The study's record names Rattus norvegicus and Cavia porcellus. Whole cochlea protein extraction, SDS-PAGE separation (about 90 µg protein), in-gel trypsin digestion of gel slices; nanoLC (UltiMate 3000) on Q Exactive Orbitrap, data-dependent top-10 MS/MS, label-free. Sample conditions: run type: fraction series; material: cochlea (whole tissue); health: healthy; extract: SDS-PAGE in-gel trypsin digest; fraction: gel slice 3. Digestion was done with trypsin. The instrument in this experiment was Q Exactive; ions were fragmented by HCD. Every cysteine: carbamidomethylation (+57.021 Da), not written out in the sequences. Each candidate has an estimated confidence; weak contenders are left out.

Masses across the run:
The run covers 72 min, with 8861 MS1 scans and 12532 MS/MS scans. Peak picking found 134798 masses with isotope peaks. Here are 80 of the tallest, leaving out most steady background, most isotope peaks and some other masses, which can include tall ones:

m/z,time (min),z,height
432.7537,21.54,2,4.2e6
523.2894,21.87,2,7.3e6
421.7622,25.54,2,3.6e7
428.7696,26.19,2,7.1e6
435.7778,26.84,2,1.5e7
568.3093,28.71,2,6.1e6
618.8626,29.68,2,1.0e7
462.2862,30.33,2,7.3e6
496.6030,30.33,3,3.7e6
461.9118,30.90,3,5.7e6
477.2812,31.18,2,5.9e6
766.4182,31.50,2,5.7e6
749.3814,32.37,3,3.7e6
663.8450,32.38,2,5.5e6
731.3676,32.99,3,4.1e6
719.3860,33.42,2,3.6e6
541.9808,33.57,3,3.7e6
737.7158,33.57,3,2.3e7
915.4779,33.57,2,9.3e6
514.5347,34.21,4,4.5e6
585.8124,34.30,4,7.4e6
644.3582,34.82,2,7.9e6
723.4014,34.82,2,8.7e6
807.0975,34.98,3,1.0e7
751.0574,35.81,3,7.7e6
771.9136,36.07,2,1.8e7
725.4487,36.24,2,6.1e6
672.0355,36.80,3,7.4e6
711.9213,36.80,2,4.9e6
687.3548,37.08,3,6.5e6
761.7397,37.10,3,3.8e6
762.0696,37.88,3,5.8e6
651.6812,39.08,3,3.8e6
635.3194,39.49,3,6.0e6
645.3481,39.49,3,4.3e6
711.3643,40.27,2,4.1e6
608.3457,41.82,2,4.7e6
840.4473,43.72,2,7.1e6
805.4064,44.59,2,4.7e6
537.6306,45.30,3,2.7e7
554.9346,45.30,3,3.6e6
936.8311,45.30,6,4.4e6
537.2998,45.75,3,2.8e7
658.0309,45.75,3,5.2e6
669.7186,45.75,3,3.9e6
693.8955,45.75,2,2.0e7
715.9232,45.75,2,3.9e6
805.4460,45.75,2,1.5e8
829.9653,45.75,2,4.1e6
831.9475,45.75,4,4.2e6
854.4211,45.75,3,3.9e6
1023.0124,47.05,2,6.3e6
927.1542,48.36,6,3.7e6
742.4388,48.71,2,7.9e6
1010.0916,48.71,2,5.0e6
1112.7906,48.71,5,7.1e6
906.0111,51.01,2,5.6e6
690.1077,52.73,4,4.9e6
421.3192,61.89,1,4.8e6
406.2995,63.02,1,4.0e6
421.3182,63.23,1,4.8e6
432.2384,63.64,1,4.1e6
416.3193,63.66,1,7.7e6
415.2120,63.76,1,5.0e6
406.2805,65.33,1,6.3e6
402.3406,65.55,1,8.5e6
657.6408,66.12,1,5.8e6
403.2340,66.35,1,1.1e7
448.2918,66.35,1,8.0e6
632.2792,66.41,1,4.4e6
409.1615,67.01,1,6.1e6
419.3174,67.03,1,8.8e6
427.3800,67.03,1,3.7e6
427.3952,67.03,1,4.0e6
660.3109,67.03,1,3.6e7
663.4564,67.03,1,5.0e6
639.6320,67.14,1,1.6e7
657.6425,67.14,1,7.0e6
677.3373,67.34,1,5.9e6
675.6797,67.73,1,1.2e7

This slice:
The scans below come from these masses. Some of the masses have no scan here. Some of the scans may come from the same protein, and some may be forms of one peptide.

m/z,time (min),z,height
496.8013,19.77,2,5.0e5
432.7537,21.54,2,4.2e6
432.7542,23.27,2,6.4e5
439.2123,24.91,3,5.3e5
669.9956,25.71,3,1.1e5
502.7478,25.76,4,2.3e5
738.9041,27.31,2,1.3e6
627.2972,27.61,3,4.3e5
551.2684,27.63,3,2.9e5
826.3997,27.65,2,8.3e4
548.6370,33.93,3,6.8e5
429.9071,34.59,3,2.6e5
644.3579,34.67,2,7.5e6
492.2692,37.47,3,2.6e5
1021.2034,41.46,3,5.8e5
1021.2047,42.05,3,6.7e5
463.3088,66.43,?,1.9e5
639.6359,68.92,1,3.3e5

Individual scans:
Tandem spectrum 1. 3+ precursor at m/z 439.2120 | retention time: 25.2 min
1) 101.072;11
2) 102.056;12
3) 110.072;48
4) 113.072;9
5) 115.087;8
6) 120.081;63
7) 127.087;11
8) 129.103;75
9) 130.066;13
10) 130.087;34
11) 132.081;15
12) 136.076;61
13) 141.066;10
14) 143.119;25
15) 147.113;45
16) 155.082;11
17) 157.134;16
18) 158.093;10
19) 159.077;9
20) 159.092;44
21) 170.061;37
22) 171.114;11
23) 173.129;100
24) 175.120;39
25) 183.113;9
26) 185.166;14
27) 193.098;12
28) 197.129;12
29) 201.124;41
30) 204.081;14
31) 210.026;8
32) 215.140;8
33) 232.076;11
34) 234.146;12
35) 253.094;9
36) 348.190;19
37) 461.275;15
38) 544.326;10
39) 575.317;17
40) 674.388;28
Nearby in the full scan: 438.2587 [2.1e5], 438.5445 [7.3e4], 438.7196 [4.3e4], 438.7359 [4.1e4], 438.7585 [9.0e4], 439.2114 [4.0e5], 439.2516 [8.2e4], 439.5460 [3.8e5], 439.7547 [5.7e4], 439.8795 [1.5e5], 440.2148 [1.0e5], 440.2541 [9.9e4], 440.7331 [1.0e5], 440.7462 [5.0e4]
Marked peaks:
102.056  immonium E
110.072  immonium H
129.103  y_1-H2O
130.087  y_1-NH3
147.113  y_1
159.092  immonium W
234.146  y_2
Candidate: WCAVLDHEASK
Chance of being right: 0.60
From: Transferrin-like domain-containing protein (Tf, H0UWJ0), if the peptide is right

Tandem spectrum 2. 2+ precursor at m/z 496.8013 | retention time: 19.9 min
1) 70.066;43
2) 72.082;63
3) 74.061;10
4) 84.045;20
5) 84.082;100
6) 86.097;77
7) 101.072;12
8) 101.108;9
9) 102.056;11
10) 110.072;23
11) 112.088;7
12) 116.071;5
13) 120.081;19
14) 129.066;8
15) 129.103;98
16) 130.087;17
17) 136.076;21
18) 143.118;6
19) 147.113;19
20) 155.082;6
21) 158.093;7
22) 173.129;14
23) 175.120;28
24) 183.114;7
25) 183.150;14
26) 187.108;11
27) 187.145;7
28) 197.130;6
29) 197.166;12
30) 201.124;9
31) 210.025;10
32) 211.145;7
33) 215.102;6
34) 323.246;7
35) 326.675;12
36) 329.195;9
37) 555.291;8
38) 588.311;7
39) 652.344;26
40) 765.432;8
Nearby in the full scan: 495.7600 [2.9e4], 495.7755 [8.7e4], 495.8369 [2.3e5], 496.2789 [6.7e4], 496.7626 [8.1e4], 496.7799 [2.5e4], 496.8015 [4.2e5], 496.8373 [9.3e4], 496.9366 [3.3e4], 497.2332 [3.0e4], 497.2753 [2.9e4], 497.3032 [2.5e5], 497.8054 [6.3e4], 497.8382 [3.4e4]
Marked peaks:
70.066  immonium P
72.082  immonium V
84.045  immonium E-H2O
84.082  immonium K-NH3
86.097  immonium L/I
101.108  a_1
102.056  immonium E
112.088  immonium R-NH3
158.093  y_1-NH3
175.120  y_1
211.145  b_2-NH3
323.246  b_3-H2O
326.675  y_6++
329.195  y_3
555.291  y_5
652.344  y_6
765.432  y_7
Candidate: KVLPPEGPR
Chance of being right: 0.99
From: Transferrin-like domain-containing protein (Tf, H0UWJ0)

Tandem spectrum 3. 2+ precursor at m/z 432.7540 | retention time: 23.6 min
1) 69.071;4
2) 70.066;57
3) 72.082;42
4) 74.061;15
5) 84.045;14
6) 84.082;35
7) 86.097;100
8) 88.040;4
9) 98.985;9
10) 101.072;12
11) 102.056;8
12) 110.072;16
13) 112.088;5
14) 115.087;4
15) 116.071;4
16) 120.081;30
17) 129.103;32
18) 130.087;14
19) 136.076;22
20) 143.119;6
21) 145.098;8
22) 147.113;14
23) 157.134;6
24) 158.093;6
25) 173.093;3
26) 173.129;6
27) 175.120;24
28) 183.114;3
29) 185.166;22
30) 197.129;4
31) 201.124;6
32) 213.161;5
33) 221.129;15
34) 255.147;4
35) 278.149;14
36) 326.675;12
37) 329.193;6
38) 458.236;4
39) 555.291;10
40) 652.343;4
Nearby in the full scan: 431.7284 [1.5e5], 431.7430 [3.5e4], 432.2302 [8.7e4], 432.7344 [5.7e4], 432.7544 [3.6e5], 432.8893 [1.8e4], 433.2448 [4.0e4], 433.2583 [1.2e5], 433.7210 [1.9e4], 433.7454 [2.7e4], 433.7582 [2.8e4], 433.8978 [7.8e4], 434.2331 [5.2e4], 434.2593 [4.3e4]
Compared with scan 2, the neutral mass is about 128.09 Da lighter. Recurring here: that scan's y_1, y_3, y_5, y_6 and y_6++.
Marked peaks:
70.066  immonium P
72.082  immonium V
84.045  immonium E-H2O
86.097  immonium L/I
102.056  immonium E
112.088  immonium R-NH3
158.093  y_1-NH3
175.120  y_1
185.166  a_2
213.161  b_2
255.147  y_2-NH3
278.149  y_5++
326.675  y_6++
329.193  y_3
458.236  y_4
555.291  y_5
652.343  y_6
Candidate: VLPPEGPR
Chance of being right: 0.99
From: Transferrin-like domain-containing protein (Tf, H0UWJ0)

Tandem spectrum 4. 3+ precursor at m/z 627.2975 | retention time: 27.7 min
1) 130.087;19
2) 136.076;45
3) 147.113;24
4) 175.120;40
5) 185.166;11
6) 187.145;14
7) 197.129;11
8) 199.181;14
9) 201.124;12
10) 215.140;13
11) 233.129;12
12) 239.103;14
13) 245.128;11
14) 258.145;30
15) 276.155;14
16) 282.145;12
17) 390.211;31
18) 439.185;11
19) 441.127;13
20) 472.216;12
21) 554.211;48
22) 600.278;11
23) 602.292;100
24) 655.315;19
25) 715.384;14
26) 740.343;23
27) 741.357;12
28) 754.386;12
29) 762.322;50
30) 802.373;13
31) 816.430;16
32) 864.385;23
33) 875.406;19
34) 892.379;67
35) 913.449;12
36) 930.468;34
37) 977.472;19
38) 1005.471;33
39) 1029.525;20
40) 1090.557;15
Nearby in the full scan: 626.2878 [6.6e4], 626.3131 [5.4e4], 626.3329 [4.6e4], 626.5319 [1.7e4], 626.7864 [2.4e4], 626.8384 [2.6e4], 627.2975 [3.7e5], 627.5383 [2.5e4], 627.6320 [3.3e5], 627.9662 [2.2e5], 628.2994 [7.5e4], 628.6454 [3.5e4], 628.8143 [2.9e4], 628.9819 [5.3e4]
Marked peaks:
136.076  immonium Y
175.120  y_1
390.211  y_3
472.216  b_4
600.278  b_5
602.292  y_5
762.322  y_6
864.385  a_7
875.406  y_7
892.379  b_7
977.472  a_8
1005.471  b_8
Candidate: AERDQYELLCPDNTR
Chance of being right: 0.99
From: Transferrin-like domain-containing protein (Tf, H0UWJ0)

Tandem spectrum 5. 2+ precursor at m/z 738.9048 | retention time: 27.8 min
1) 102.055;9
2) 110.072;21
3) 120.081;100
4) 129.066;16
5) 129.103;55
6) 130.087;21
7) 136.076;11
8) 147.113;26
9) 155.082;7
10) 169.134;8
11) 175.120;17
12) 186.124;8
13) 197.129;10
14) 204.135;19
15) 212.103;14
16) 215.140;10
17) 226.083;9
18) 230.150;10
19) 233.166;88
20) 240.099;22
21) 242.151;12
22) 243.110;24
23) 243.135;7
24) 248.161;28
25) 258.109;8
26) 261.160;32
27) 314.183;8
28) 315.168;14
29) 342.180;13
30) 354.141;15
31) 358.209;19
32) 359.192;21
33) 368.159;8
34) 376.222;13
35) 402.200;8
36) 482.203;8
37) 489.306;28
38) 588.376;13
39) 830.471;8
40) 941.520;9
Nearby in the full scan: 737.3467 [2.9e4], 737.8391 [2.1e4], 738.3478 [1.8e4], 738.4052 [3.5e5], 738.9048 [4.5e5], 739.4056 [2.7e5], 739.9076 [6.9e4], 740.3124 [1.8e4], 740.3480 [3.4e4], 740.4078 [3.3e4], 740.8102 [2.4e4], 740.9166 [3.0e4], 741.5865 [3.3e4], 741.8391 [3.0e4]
Marked peaks:
102.055  immonium E
120.081  immonium F
129.103  y_1-H2O
130.087  y_1-NH3
147.113  y_1
215.140  int LE-CO
230.150  y_2-H2O
233.166  a_2
240.099  int EQ-H2O
242.151  int LQ
243.110  int QN
243.135  int LE
248.161  y_2
258.109  int EQ
261.160  b_2
342.180  int NQV
358.209  y_3-H2O
359.192  y_3-NH3
376.222  y_3
489.306  y_4
588.376  y_5
830.471  y_7
941.520  y_8-NH3
Candidate: FLEQQNQVLQTK picked at isotope +1
Chance of being right: 0.90
From: Keratin, type II cytoskeletal 1 (KRT1, P04264, Homo sapiens) (or a close relative), a common contaminant

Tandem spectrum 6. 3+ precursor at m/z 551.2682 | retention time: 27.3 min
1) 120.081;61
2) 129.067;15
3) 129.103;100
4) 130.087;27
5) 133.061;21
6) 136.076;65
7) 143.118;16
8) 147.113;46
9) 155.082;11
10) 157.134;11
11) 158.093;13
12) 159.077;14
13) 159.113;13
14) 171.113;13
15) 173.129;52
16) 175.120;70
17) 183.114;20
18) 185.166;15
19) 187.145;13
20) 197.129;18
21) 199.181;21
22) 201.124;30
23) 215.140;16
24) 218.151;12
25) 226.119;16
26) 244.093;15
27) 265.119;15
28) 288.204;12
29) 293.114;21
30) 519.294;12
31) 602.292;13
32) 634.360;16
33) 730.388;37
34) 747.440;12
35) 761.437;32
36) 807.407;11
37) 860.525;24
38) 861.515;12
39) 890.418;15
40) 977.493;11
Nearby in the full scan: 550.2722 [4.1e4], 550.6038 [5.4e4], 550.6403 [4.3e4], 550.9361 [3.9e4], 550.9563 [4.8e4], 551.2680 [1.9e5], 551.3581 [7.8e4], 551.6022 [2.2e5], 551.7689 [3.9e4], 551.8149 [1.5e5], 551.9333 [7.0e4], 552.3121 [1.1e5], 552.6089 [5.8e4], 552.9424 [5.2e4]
Marked peaks:
129.103  y_1-H2O
130.087  y_1-NH3
136.076  immonium Y
147.113  y_1
244.093  b_2
730.388  y_6
890.418  y_7
Candidate: DQYELLCPDNTRK
Chance of being right: 0.90
From: Transferrin-like domain-containing protein (Tf, H0UWJ0)

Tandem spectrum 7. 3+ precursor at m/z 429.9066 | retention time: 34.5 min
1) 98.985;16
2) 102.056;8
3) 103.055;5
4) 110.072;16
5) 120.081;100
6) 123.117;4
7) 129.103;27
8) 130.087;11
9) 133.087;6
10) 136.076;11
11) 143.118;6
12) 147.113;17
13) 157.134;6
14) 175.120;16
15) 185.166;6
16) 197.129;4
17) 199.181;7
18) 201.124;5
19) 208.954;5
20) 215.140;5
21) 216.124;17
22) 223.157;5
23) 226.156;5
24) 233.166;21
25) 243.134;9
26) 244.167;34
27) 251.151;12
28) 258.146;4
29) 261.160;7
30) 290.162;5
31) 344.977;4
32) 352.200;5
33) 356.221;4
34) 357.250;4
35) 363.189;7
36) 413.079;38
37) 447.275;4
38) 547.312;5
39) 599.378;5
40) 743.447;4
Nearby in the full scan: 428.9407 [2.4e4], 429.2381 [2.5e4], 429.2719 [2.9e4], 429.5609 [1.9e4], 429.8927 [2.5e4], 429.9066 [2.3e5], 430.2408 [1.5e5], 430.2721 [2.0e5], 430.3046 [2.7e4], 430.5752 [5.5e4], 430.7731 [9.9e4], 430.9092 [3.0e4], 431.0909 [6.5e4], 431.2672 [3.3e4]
Marked peaks:
102.056  immonium E
110.072  immonium H
120.081  immonium F
129.103  y_1-H2O
130.087  y_1-NH3
147.113  y_1
223.157  a_2
251.151  b_2
258.146  y_2-H2O
352.200  b_3
363.189  y_3
447.275  b_4-H2O
547.312  y_5
Candidate: HLTIFEALSEK
Chance of being right: 0.99
From: Transferrin-like domain-containing protein (Tf, H0UWJ0)

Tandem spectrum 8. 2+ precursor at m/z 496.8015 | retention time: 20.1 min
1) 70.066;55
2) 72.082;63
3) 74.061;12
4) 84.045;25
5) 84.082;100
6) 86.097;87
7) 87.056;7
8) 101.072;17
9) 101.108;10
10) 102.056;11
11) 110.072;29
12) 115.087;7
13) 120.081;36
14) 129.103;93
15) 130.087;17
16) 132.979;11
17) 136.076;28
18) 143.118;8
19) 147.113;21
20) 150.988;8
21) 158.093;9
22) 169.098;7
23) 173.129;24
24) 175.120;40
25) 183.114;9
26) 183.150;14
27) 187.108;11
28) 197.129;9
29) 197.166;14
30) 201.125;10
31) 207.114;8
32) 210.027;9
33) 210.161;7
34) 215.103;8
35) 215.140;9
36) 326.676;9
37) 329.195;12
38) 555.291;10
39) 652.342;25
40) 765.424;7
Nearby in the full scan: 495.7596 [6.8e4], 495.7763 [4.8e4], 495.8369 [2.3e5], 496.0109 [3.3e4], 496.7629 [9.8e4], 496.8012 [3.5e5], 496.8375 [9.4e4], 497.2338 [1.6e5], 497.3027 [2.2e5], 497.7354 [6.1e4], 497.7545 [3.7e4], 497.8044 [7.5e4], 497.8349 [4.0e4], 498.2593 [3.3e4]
The same precursor as scan 2 and at about the same time. Recurring here: scan 2's y_1, y_3, y_5, y_6, y_6++ and y_7.
Marked peaks:
70.066  immonium P
72.082  immonium V
84.045  immonium E-H2O
84.082  immonium K-NH3
86.097  immonium L/I
101.108  a_1
102.056  immonium E
158.093  y_1-NH3
175.120  y_1
210.161  b_2-H2O
326.676  y_6++
329.195  y_3
555.291  y_5
652.342  y_6
765.424  y_7
Candidate: KVLPPEGPR
Chance of being right: 0.99
From: Transferrin-like domain-containing protein (Tf, H0UWJ0)

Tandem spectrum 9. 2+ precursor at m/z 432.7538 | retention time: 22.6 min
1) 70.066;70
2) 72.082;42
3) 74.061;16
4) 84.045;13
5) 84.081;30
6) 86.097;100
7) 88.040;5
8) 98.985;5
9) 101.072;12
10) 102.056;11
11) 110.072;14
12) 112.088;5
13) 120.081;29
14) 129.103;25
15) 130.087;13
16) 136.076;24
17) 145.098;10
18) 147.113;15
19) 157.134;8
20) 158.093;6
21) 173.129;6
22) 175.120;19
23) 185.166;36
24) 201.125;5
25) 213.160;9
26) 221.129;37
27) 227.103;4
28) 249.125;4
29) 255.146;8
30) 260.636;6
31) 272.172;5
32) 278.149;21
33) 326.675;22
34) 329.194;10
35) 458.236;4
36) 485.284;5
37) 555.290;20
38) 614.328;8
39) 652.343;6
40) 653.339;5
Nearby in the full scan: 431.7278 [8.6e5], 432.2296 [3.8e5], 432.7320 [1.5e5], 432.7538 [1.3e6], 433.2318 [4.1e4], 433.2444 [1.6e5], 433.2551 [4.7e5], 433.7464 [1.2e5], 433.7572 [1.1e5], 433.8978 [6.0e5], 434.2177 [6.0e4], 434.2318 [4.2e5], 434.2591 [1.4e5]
The same precursor as scan 3. The peaks in common include scan 3's b_2, y_1, y_3, y_4, y_5, y_5++, y_6 and y_6++.
Marked peaks:
70.066  immonium P
72.082  immonium V
84.045  immonium E-H2O
86.097  immonium L/I
102.056  immonium E
112.088  immonium R-NH3
158.093  y_1-NH3
175.120  y_1
185.166  a_2
213.160  b_2
227.103  int PE
255.146  y_2-NH3
272.172  y_2
278.149  y_5++
326.675  y_6++
329.194  y_3
458.236  y_4
555.290  y_5
652.343  y_6
Candidate: VLPPEGPR
Chance of being right: 0.99
From: Transferrin-like domain-containing protein (Tf, H0UWJ0)

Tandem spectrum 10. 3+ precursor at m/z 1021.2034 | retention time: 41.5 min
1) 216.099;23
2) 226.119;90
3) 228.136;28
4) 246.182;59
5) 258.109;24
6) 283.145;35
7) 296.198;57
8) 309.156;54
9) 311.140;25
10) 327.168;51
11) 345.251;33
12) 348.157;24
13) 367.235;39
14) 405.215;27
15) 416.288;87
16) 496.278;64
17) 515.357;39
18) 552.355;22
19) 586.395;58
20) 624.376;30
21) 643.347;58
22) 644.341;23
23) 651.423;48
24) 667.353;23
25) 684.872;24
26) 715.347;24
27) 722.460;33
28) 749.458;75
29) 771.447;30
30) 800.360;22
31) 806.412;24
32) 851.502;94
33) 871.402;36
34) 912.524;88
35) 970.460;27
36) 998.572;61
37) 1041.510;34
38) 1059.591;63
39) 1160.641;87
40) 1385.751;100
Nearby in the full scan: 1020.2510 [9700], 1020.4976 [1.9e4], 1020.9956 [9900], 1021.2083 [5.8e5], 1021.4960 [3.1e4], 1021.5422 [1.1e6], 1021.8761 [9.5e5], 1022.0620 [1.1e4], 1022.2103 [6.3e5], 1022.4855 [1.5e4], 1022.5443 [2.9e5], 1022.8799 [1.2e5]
Marked peaks:
216.099  int SQ
226.119  int PQ
228.136  b_2
246.182  y_2
258.109  int QE
283.145  int FY-CO
296.198  int PVV
309.156  int PQT-H2O
311.140  int FY
327.168  int PQT
345.251  y_3
348.157  int AEF
367.235  int PVVA
405.215  int YAVA
416.288  y_4
496.278  int PVVAE
515.357  y_5
552.355  b_5
586.395  y_6
643.347  int PVVAEF
644.341  b_12-H2O++
651.423  b_6
684.872  y_12-NH3++
722.460  b_7
749.458  y_7
800.360  int PQTFYY
806.412  y_14-NH3++
851.502  b_8
912.524  y_8
998.572  b_9
1059.591  y_9
1160.641  y_10
1385.751  y_12
Candidate: NLKPVVAEFYGSQENPQTFYYAVAVVK
Chance of being right: 0.99
From: Transferrin-like domain-containing protein (Tf, H0UWJ0)

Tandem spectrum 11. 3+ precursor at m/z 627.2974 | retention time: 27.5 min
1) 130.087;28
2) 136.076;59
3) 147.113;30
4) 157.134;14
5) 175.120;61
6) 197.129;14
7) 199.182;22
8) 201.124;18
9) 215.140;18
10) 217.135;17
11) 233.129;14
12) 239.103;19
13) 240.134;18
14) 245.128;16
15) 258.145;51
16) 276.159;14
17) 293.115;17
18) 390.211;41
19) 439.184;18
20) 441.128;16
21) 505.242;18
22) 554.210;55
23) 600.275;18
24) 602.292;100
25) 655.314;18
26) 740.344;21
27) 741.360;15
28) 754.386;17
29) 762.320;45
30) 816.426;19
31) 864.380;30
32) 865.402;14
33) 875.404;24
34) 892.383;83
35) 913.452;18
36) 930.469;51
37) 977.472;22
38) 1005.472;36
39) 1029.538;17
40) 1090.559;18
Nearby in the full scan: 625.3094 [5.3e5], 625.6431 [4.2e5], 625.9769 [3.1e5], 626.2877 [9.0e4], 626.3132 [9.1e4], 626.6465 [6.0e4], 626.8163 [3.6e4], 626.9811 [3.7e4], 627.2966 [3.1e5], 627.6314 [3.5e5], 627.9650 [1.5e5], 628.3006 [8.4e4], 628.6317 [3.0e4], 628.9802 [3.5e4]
The same precursor as scan 4 and at about the same time. The peaks in common include scan 4's b_5, b_7, b_8, y_1, y_3, y_5, y_6 and y_7.
Marked peaks:
136.076  immonium Y
175.120  y_1
293.115  int YE
390.211  y_3
505.242  y_4
600.275  b_5
602.292  y_5
762.320  y_6
875.404  y_7
892.383  b_7
977.472  a_8
1005.472  b_8
Candidate: AERDQYELLCPDNTR
Chance of being right: 0.99
From: Transferrin-like domain-containing protein (Tf, H0UWJ0)

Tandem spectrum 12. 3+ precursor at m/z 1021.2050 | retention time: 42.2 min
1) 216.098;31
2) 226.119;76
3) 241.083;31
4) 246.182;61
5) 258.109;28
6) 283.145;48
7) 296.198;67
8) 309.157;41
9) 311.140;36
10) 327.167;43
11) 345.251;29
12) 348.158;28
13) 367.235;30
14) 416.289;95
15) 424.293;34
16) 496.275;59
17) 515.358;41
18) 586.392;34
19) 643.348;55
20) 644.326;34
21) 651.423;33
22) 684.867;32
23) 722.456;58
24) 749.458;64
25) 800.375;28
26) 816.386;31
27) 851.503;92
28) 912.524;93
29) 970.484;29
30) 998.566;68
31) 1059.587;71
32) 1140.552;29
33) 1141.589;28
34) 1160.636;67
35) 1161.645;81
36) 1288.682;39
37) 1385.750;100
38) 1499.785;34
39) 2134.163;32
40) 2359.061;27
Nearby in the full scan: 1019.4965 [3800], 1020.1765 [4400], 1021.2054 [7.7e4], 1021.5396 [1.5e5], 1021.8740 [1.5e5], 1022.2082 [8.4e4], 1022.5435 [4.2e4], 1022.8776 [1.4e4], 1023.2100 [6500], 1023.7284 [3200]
Same precursor as scan 10. Shared peaks include that scan's y_4, y_5, y_6, y_7, y_8, y_9, y_10 and y_12.
Marked peaks:
216.098  int SQ
226.119  int PQ
246.182  y_2
258.109  int QE
283.145  int FY-CO
296.198  int PVV
309.157  int PQT-H2O
311.140  int FY
327.167  int PQT
345.251  y_3
348.158  int AEF
367.235  int PVVA
416.289  y_4
424.293  int KPVV
496.275  int PVVAE
515.358  y_5
586.392  y_6
643.348  int PVVAEF
651.423  b_6
684.867  y_12-NH3++
722.456  b_7
749.458  y_7
851.503  b_8
912.524  y_8
998.566  b_9
1059.587  y_9
1160.636  y_10
1161.645  b_10
1288.682  y_11
1385.750  y_12
1499.785  y_13
Candidate: NLKPVVAEFYGSQENPQTFYYAVAVVK
Chance of being right: 0.99
From: Transferrin-like domain-containing protein (Tf, H0UWJ0)

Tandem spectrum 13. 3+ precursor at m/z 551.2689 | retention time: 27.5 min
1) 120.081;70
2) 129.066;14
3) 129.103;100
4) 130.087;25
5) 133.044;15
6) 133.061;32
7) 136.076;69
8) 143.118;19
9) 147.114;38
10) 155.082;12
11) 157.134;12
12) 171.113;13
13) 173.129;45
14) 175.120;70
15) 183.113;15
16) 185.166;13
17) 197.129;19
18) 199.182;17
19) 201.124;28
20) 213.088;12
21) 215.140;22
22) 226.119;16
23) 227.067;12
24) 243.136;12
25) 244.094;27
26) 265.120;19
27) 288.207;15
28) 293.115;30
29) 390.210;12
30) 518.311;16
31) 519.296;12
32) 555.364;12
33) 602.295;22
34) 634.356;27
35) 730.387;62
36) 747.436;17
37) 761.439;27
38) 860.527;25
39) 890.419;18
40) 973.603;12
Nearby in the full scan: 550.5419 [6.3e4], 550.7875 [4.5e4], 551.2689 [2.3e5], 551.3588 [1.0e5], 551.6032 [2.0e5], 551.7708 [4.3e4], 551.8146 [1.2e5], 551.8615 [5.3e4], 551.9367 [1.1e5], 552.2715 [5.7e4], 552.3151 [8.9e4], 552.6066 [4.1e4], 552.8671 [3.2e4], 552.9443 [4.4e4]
Same precursor as scan 6 and at about the same time. The peaks in common include that scan's b_2, y_1, y_6 and y_7.
Marked peaks:
129.103  y_1-H2O
130.087  y_1-NH3
133.044  immonium C(cam)
136.076  immonium Y
147.114  y_1
227.067  b_2-NH3
244.094  b_2
518.311  y_4
730.387  y_6
890.419  y_7
Candidate: DQYELLCPDNTRK
Chance of being right: 0.90
From: Transferrin-like domain-containing protein (Tf, H0UWJ0)

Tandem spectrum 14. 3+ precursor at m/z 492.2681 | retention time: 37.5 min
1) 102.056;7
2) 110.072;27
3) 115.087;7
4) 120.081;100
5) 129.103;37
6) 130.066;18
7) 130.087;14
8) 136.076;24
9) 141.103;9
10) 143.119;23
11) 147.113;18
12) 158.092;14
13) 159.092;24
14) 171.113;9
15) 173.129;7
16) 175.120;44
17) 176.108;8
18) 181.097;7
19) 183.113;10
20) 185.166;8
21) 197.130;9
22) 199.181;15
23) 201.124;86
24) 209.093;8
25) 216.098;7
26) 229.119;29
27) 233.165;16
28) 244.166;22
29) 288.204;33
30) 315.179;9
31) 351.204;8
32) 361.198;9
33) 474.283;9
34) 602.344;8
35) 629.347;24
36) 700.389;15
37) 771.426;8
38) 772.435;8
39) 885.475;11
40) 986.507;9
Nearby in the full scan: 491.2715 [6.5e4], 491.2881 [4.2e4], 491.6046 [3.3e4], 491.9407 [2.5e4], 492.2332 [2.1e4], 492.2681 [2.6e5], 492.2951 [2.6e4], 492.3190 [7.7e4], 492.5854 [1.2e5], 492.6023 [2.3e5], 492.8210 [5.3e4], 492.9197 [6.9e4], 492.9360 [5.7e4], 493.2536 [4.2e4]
Marked peaks:
110.072  immonium H
120.081  immonium F
158.092  y_1-NH3
175.120  y_1
201.124  a_2
216.098  int TN
229.119  b_2
288.204  y_2
315.179  y_5++
474.283  y_4-H2O
629.347  y_5
700.389  y_6
771.426  y_7
885.475  y_8
986.507  y_9
Candidate: DLLFTNAAHGFLR
Chance of being right: 0.99
From: a variant or close relative of Transferrin-like domain-containing protein (Tf, H0UWJ0)

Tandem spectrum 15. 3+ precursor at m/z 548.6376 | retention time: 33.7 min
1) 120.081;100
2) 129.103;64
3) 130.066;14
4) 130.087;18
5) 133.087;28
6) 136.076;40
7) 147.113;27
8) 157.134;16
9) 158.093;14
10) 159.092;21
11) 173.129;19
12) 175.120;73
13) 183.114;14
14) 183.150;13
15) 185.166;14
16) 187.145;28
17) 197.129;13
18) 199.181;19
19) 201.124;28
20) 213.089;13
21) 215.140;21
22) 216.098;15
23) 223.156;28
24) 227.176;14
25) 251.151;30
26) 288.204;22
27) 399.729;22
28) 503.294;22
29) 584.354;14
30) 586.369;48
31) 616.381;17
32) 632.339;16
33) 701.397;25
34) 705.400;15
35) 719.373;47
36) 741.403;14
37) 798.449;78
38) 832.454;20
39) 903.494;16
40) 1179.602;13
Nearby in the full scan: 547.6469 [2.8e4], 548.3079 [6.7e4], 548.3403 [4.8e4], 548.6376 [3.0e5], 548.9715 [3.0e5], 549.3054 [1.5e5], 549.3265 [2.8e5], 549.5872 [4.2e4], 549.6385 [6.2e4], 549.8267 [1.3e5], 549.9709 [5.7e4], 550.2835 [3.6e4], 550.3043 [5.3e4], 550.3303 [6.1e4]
Compared with scan 7, this peptide measures about 356.19 Da heavier. The peaks in common include that scan's b_2. Shifted by that mass: scan 7's y_1 to 503.294 (y_4 here), y_3 to 719.373 (y_6 here), y_5 to 903.494 (y_8 here).
Marked peaks:
120.081  immonium F
158.093  y_1-NH3
175.120  y_1
223.156  a_2
251.151  b_2
503.294  y_4
632.339  y_5
719.373  y_6
741.403  b_6
832.454  y_7
903.494  y_8
1179.602  y_10
Candidate: HLTIFEALSEKAER
Chance of being right: 0.99
From: Transferrin-like domain-containing protein (Tf, H0UWJ0)

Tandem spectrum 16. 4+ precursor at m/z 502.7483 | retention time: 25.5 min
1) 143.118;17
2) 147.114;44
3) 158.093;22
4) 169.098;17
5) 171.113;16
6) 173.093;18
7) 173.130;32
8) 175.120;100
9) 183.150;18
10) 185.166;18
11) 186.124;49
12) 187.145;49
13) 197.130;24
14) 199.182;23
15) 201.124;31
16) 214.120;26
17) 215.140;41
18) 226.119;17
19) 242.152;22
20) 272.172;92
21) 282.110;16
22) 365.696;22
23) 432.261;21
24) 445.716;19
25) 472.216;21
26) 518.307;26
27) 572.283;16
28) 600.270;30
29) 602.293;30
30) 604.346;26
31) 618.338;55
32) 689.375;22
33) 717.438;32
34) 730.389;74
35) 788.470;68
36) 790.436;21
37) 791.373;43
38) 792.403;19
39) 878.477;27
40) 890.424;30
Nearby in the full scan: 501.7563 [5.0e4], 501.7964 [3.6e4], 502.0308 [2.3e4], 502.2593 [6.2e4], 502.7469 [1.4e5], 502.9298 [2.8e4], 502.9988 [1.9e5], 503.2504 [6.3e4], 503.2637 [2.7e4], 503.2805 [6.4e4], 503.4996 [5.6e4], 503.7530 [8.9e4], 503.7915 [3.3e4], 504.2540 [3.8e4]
Compared with scan 4, this peptide measures about 128.09 Da heavier. Shared peaks include that scan's b_4 and b_5. Shifted by that mass: that scan's y_3 to 518.307 (y_4 here), y_5 to 730.389 (y_6 here), y_6 to 890.424 (y_7 here).
Marked peaks:
147.114  y_1
173.093  a_2
365.696  y_6++
445.716  y_7++
472.216  b_4
518.307  y_4
572.283  a_5
600.270  b_5
730.389  y_6
890.424  y_7
Candidate: AERDQYELLCPDNTRK
Chance of being right: 0.90
From: Transferrin-like domain-containing protein (Tf, H0UWJ0)

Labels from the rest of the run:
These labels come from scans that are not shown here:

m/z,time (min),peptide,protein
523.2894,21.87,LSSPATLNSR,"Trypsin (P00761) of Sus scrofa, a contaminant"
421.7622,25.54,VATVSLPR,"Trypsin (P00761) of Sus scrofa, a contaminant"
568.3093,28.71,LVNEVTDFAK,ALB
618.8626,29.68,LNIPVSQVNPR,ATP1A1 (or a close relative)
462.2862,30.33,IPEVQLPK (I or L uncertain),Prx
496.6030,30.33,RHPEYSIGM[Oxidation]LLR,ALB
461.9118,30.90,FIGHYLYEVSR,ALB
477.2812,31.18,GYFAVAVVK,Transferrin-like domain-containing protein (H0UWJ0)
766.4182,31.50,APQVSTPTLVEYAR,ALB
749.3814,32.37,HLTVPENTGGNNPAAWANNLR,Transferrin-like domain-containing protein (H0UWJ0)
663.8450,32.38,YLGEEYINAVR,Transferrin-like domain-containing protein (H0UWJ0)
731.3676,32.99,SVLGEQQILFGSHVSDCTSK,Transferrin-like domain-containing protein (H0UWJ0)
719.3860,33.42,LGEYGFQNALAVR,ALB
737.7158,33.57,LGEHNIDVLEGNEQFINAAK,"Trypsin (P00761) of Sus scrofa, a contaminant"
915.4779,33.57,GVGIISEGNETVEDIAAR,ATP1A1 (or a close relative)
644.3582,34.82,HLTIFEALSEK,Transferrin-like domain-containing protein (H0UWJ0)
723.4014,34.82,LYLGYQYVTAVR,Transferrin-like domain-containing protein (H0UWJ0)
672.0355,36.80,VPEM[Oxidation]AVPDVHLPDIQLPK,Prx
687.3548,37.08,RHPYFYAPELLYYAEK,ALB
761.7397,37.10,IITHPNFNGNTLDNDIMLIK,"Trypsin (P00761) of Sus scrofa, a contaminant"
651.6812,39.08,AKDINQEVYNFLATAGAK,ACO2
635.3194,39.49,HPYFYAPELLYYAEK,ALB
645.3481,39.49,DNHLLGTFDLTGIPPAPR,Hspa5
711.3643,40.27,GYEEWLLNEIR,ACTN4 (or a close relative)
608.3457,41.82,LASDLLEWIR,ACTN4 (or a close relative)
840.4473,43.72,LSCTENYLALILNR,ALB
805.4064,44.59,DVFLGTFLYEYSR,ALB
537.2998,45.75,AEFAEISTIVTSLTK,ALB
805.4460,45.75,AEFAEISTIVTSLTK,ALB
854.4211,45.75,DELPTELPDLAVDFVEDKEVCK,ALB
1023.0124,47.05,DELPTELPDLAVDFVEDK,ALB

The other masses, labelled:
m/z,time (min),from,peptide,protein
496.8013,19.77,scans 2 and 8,KVLPPEGPR,Transferrin-like domain-containing protein (H0UWJ0)
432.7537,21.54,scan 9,VLPPEGPR,Transferrin-like domain-containing protein (H0UWJ0)
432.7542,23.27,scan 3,VLPPEGPR,Transferrin-like domain-containing protein (H0UWJ0)
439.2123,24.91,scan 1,WCAVLDHEASK (uncertain),"Transferrin-like domain-containing protein (H0UWJ0), if the peptide is right"
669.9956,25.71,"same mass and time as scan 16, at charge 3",AERDQYELLCPDNTRK,Transferrin-like domain-containing protein (H0UWJ0)
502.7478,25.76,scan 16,AERDQYELLCPDNTRK,Transferrin-like domain-containing protein (H0UWJ0)
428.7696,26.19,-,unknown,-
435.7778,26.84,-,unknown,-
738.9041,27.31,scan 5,FLEQQNQVLQTK picked at isotope +1,"KRT1 of Homo sapiens (or a close relative), a contaminant"
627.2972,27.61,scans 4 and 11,AERDQYELLCPDNTR,Transferrin-like domain-containing protein (H0UWJ0)
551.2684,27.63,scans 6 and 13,DQYELLCPDNTRK,Transferrin-like domain-containing protein (H0UWJ0)
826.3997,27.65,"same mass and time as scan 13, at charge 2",DQYELLCPDNTRK,Transferrin-like domain-containing protein (H0UWJ0)
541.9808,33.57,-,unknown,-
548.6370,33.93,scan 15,HLTIFEALSEKAER,Transferrin-like domain-containing protein (H0UWJ0)
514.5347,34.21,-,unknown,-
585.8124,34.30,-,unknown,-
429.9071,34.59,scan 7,HLTIFEALSEK,Transferrin-like domain-containing protein (H0UWJ0)
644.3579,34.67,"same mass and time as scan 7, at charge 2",HLTIFEALSEK,Transferrin-like domain-containing protein (H0UWJ0)
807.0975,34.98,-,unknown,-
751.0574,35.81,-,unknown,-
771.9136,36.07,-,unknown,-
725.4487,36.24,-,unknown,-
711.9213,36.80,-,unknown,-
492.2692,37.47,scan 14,DLLFTNAAHGFLR,a variant or close relative of Transferrin-like domain-containing protein (H0UWJ0)
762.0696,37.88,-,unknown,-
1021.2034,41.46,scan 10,NLKPVVAEFYGSQENPQTFYYAVAVVK,Transferrin-like domain-containing protein (H0UWJ0)
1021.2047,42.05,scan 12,NLKPVVAEFYGSQENPQTFYYAVAVVK,Transferrin-like domain-containing protein (H0UWJ0)
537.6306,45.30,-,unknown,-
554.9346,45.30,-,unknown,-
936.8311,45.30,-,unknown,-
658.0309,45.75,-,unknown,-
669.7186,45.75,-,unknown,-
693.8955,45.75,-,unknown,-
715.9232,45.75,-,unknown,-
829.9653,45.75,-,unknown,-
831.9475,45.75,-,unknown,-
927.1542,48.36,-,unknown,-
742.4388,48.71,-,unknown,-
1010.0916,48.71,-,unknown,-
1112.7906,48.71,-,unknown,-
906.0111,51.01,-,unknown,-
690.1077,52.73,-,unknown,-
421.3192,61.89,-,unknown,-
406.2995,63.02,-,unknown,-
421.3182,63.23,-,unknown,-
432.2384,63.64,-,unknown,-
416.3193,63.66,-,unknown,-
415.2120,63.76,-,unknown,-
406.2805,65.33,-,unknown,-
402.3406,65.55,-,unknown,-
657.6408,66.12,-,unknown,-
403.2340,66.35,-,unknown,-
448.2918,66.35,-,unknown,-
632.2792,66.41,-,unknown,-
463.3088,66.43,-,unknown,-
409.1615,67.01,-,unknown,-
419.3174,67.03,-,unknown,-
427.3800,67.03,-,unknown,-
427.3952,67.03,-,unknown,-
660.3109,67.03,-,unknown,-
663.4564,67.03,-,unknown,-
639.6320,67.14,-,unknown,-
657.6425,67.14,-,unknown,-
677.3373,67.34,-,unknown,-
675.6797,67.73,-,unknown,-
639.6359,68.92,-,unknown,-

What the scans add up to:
- Scans 2, 3, 4, 6, 7, 8, 9, 10, 11, 12, 13, 14, 15 and 16: 9 peptides of Transferrin-like domain-containing protein (Tf, H0UWJ0) or of its close relatives. Scan 1 may belong here too.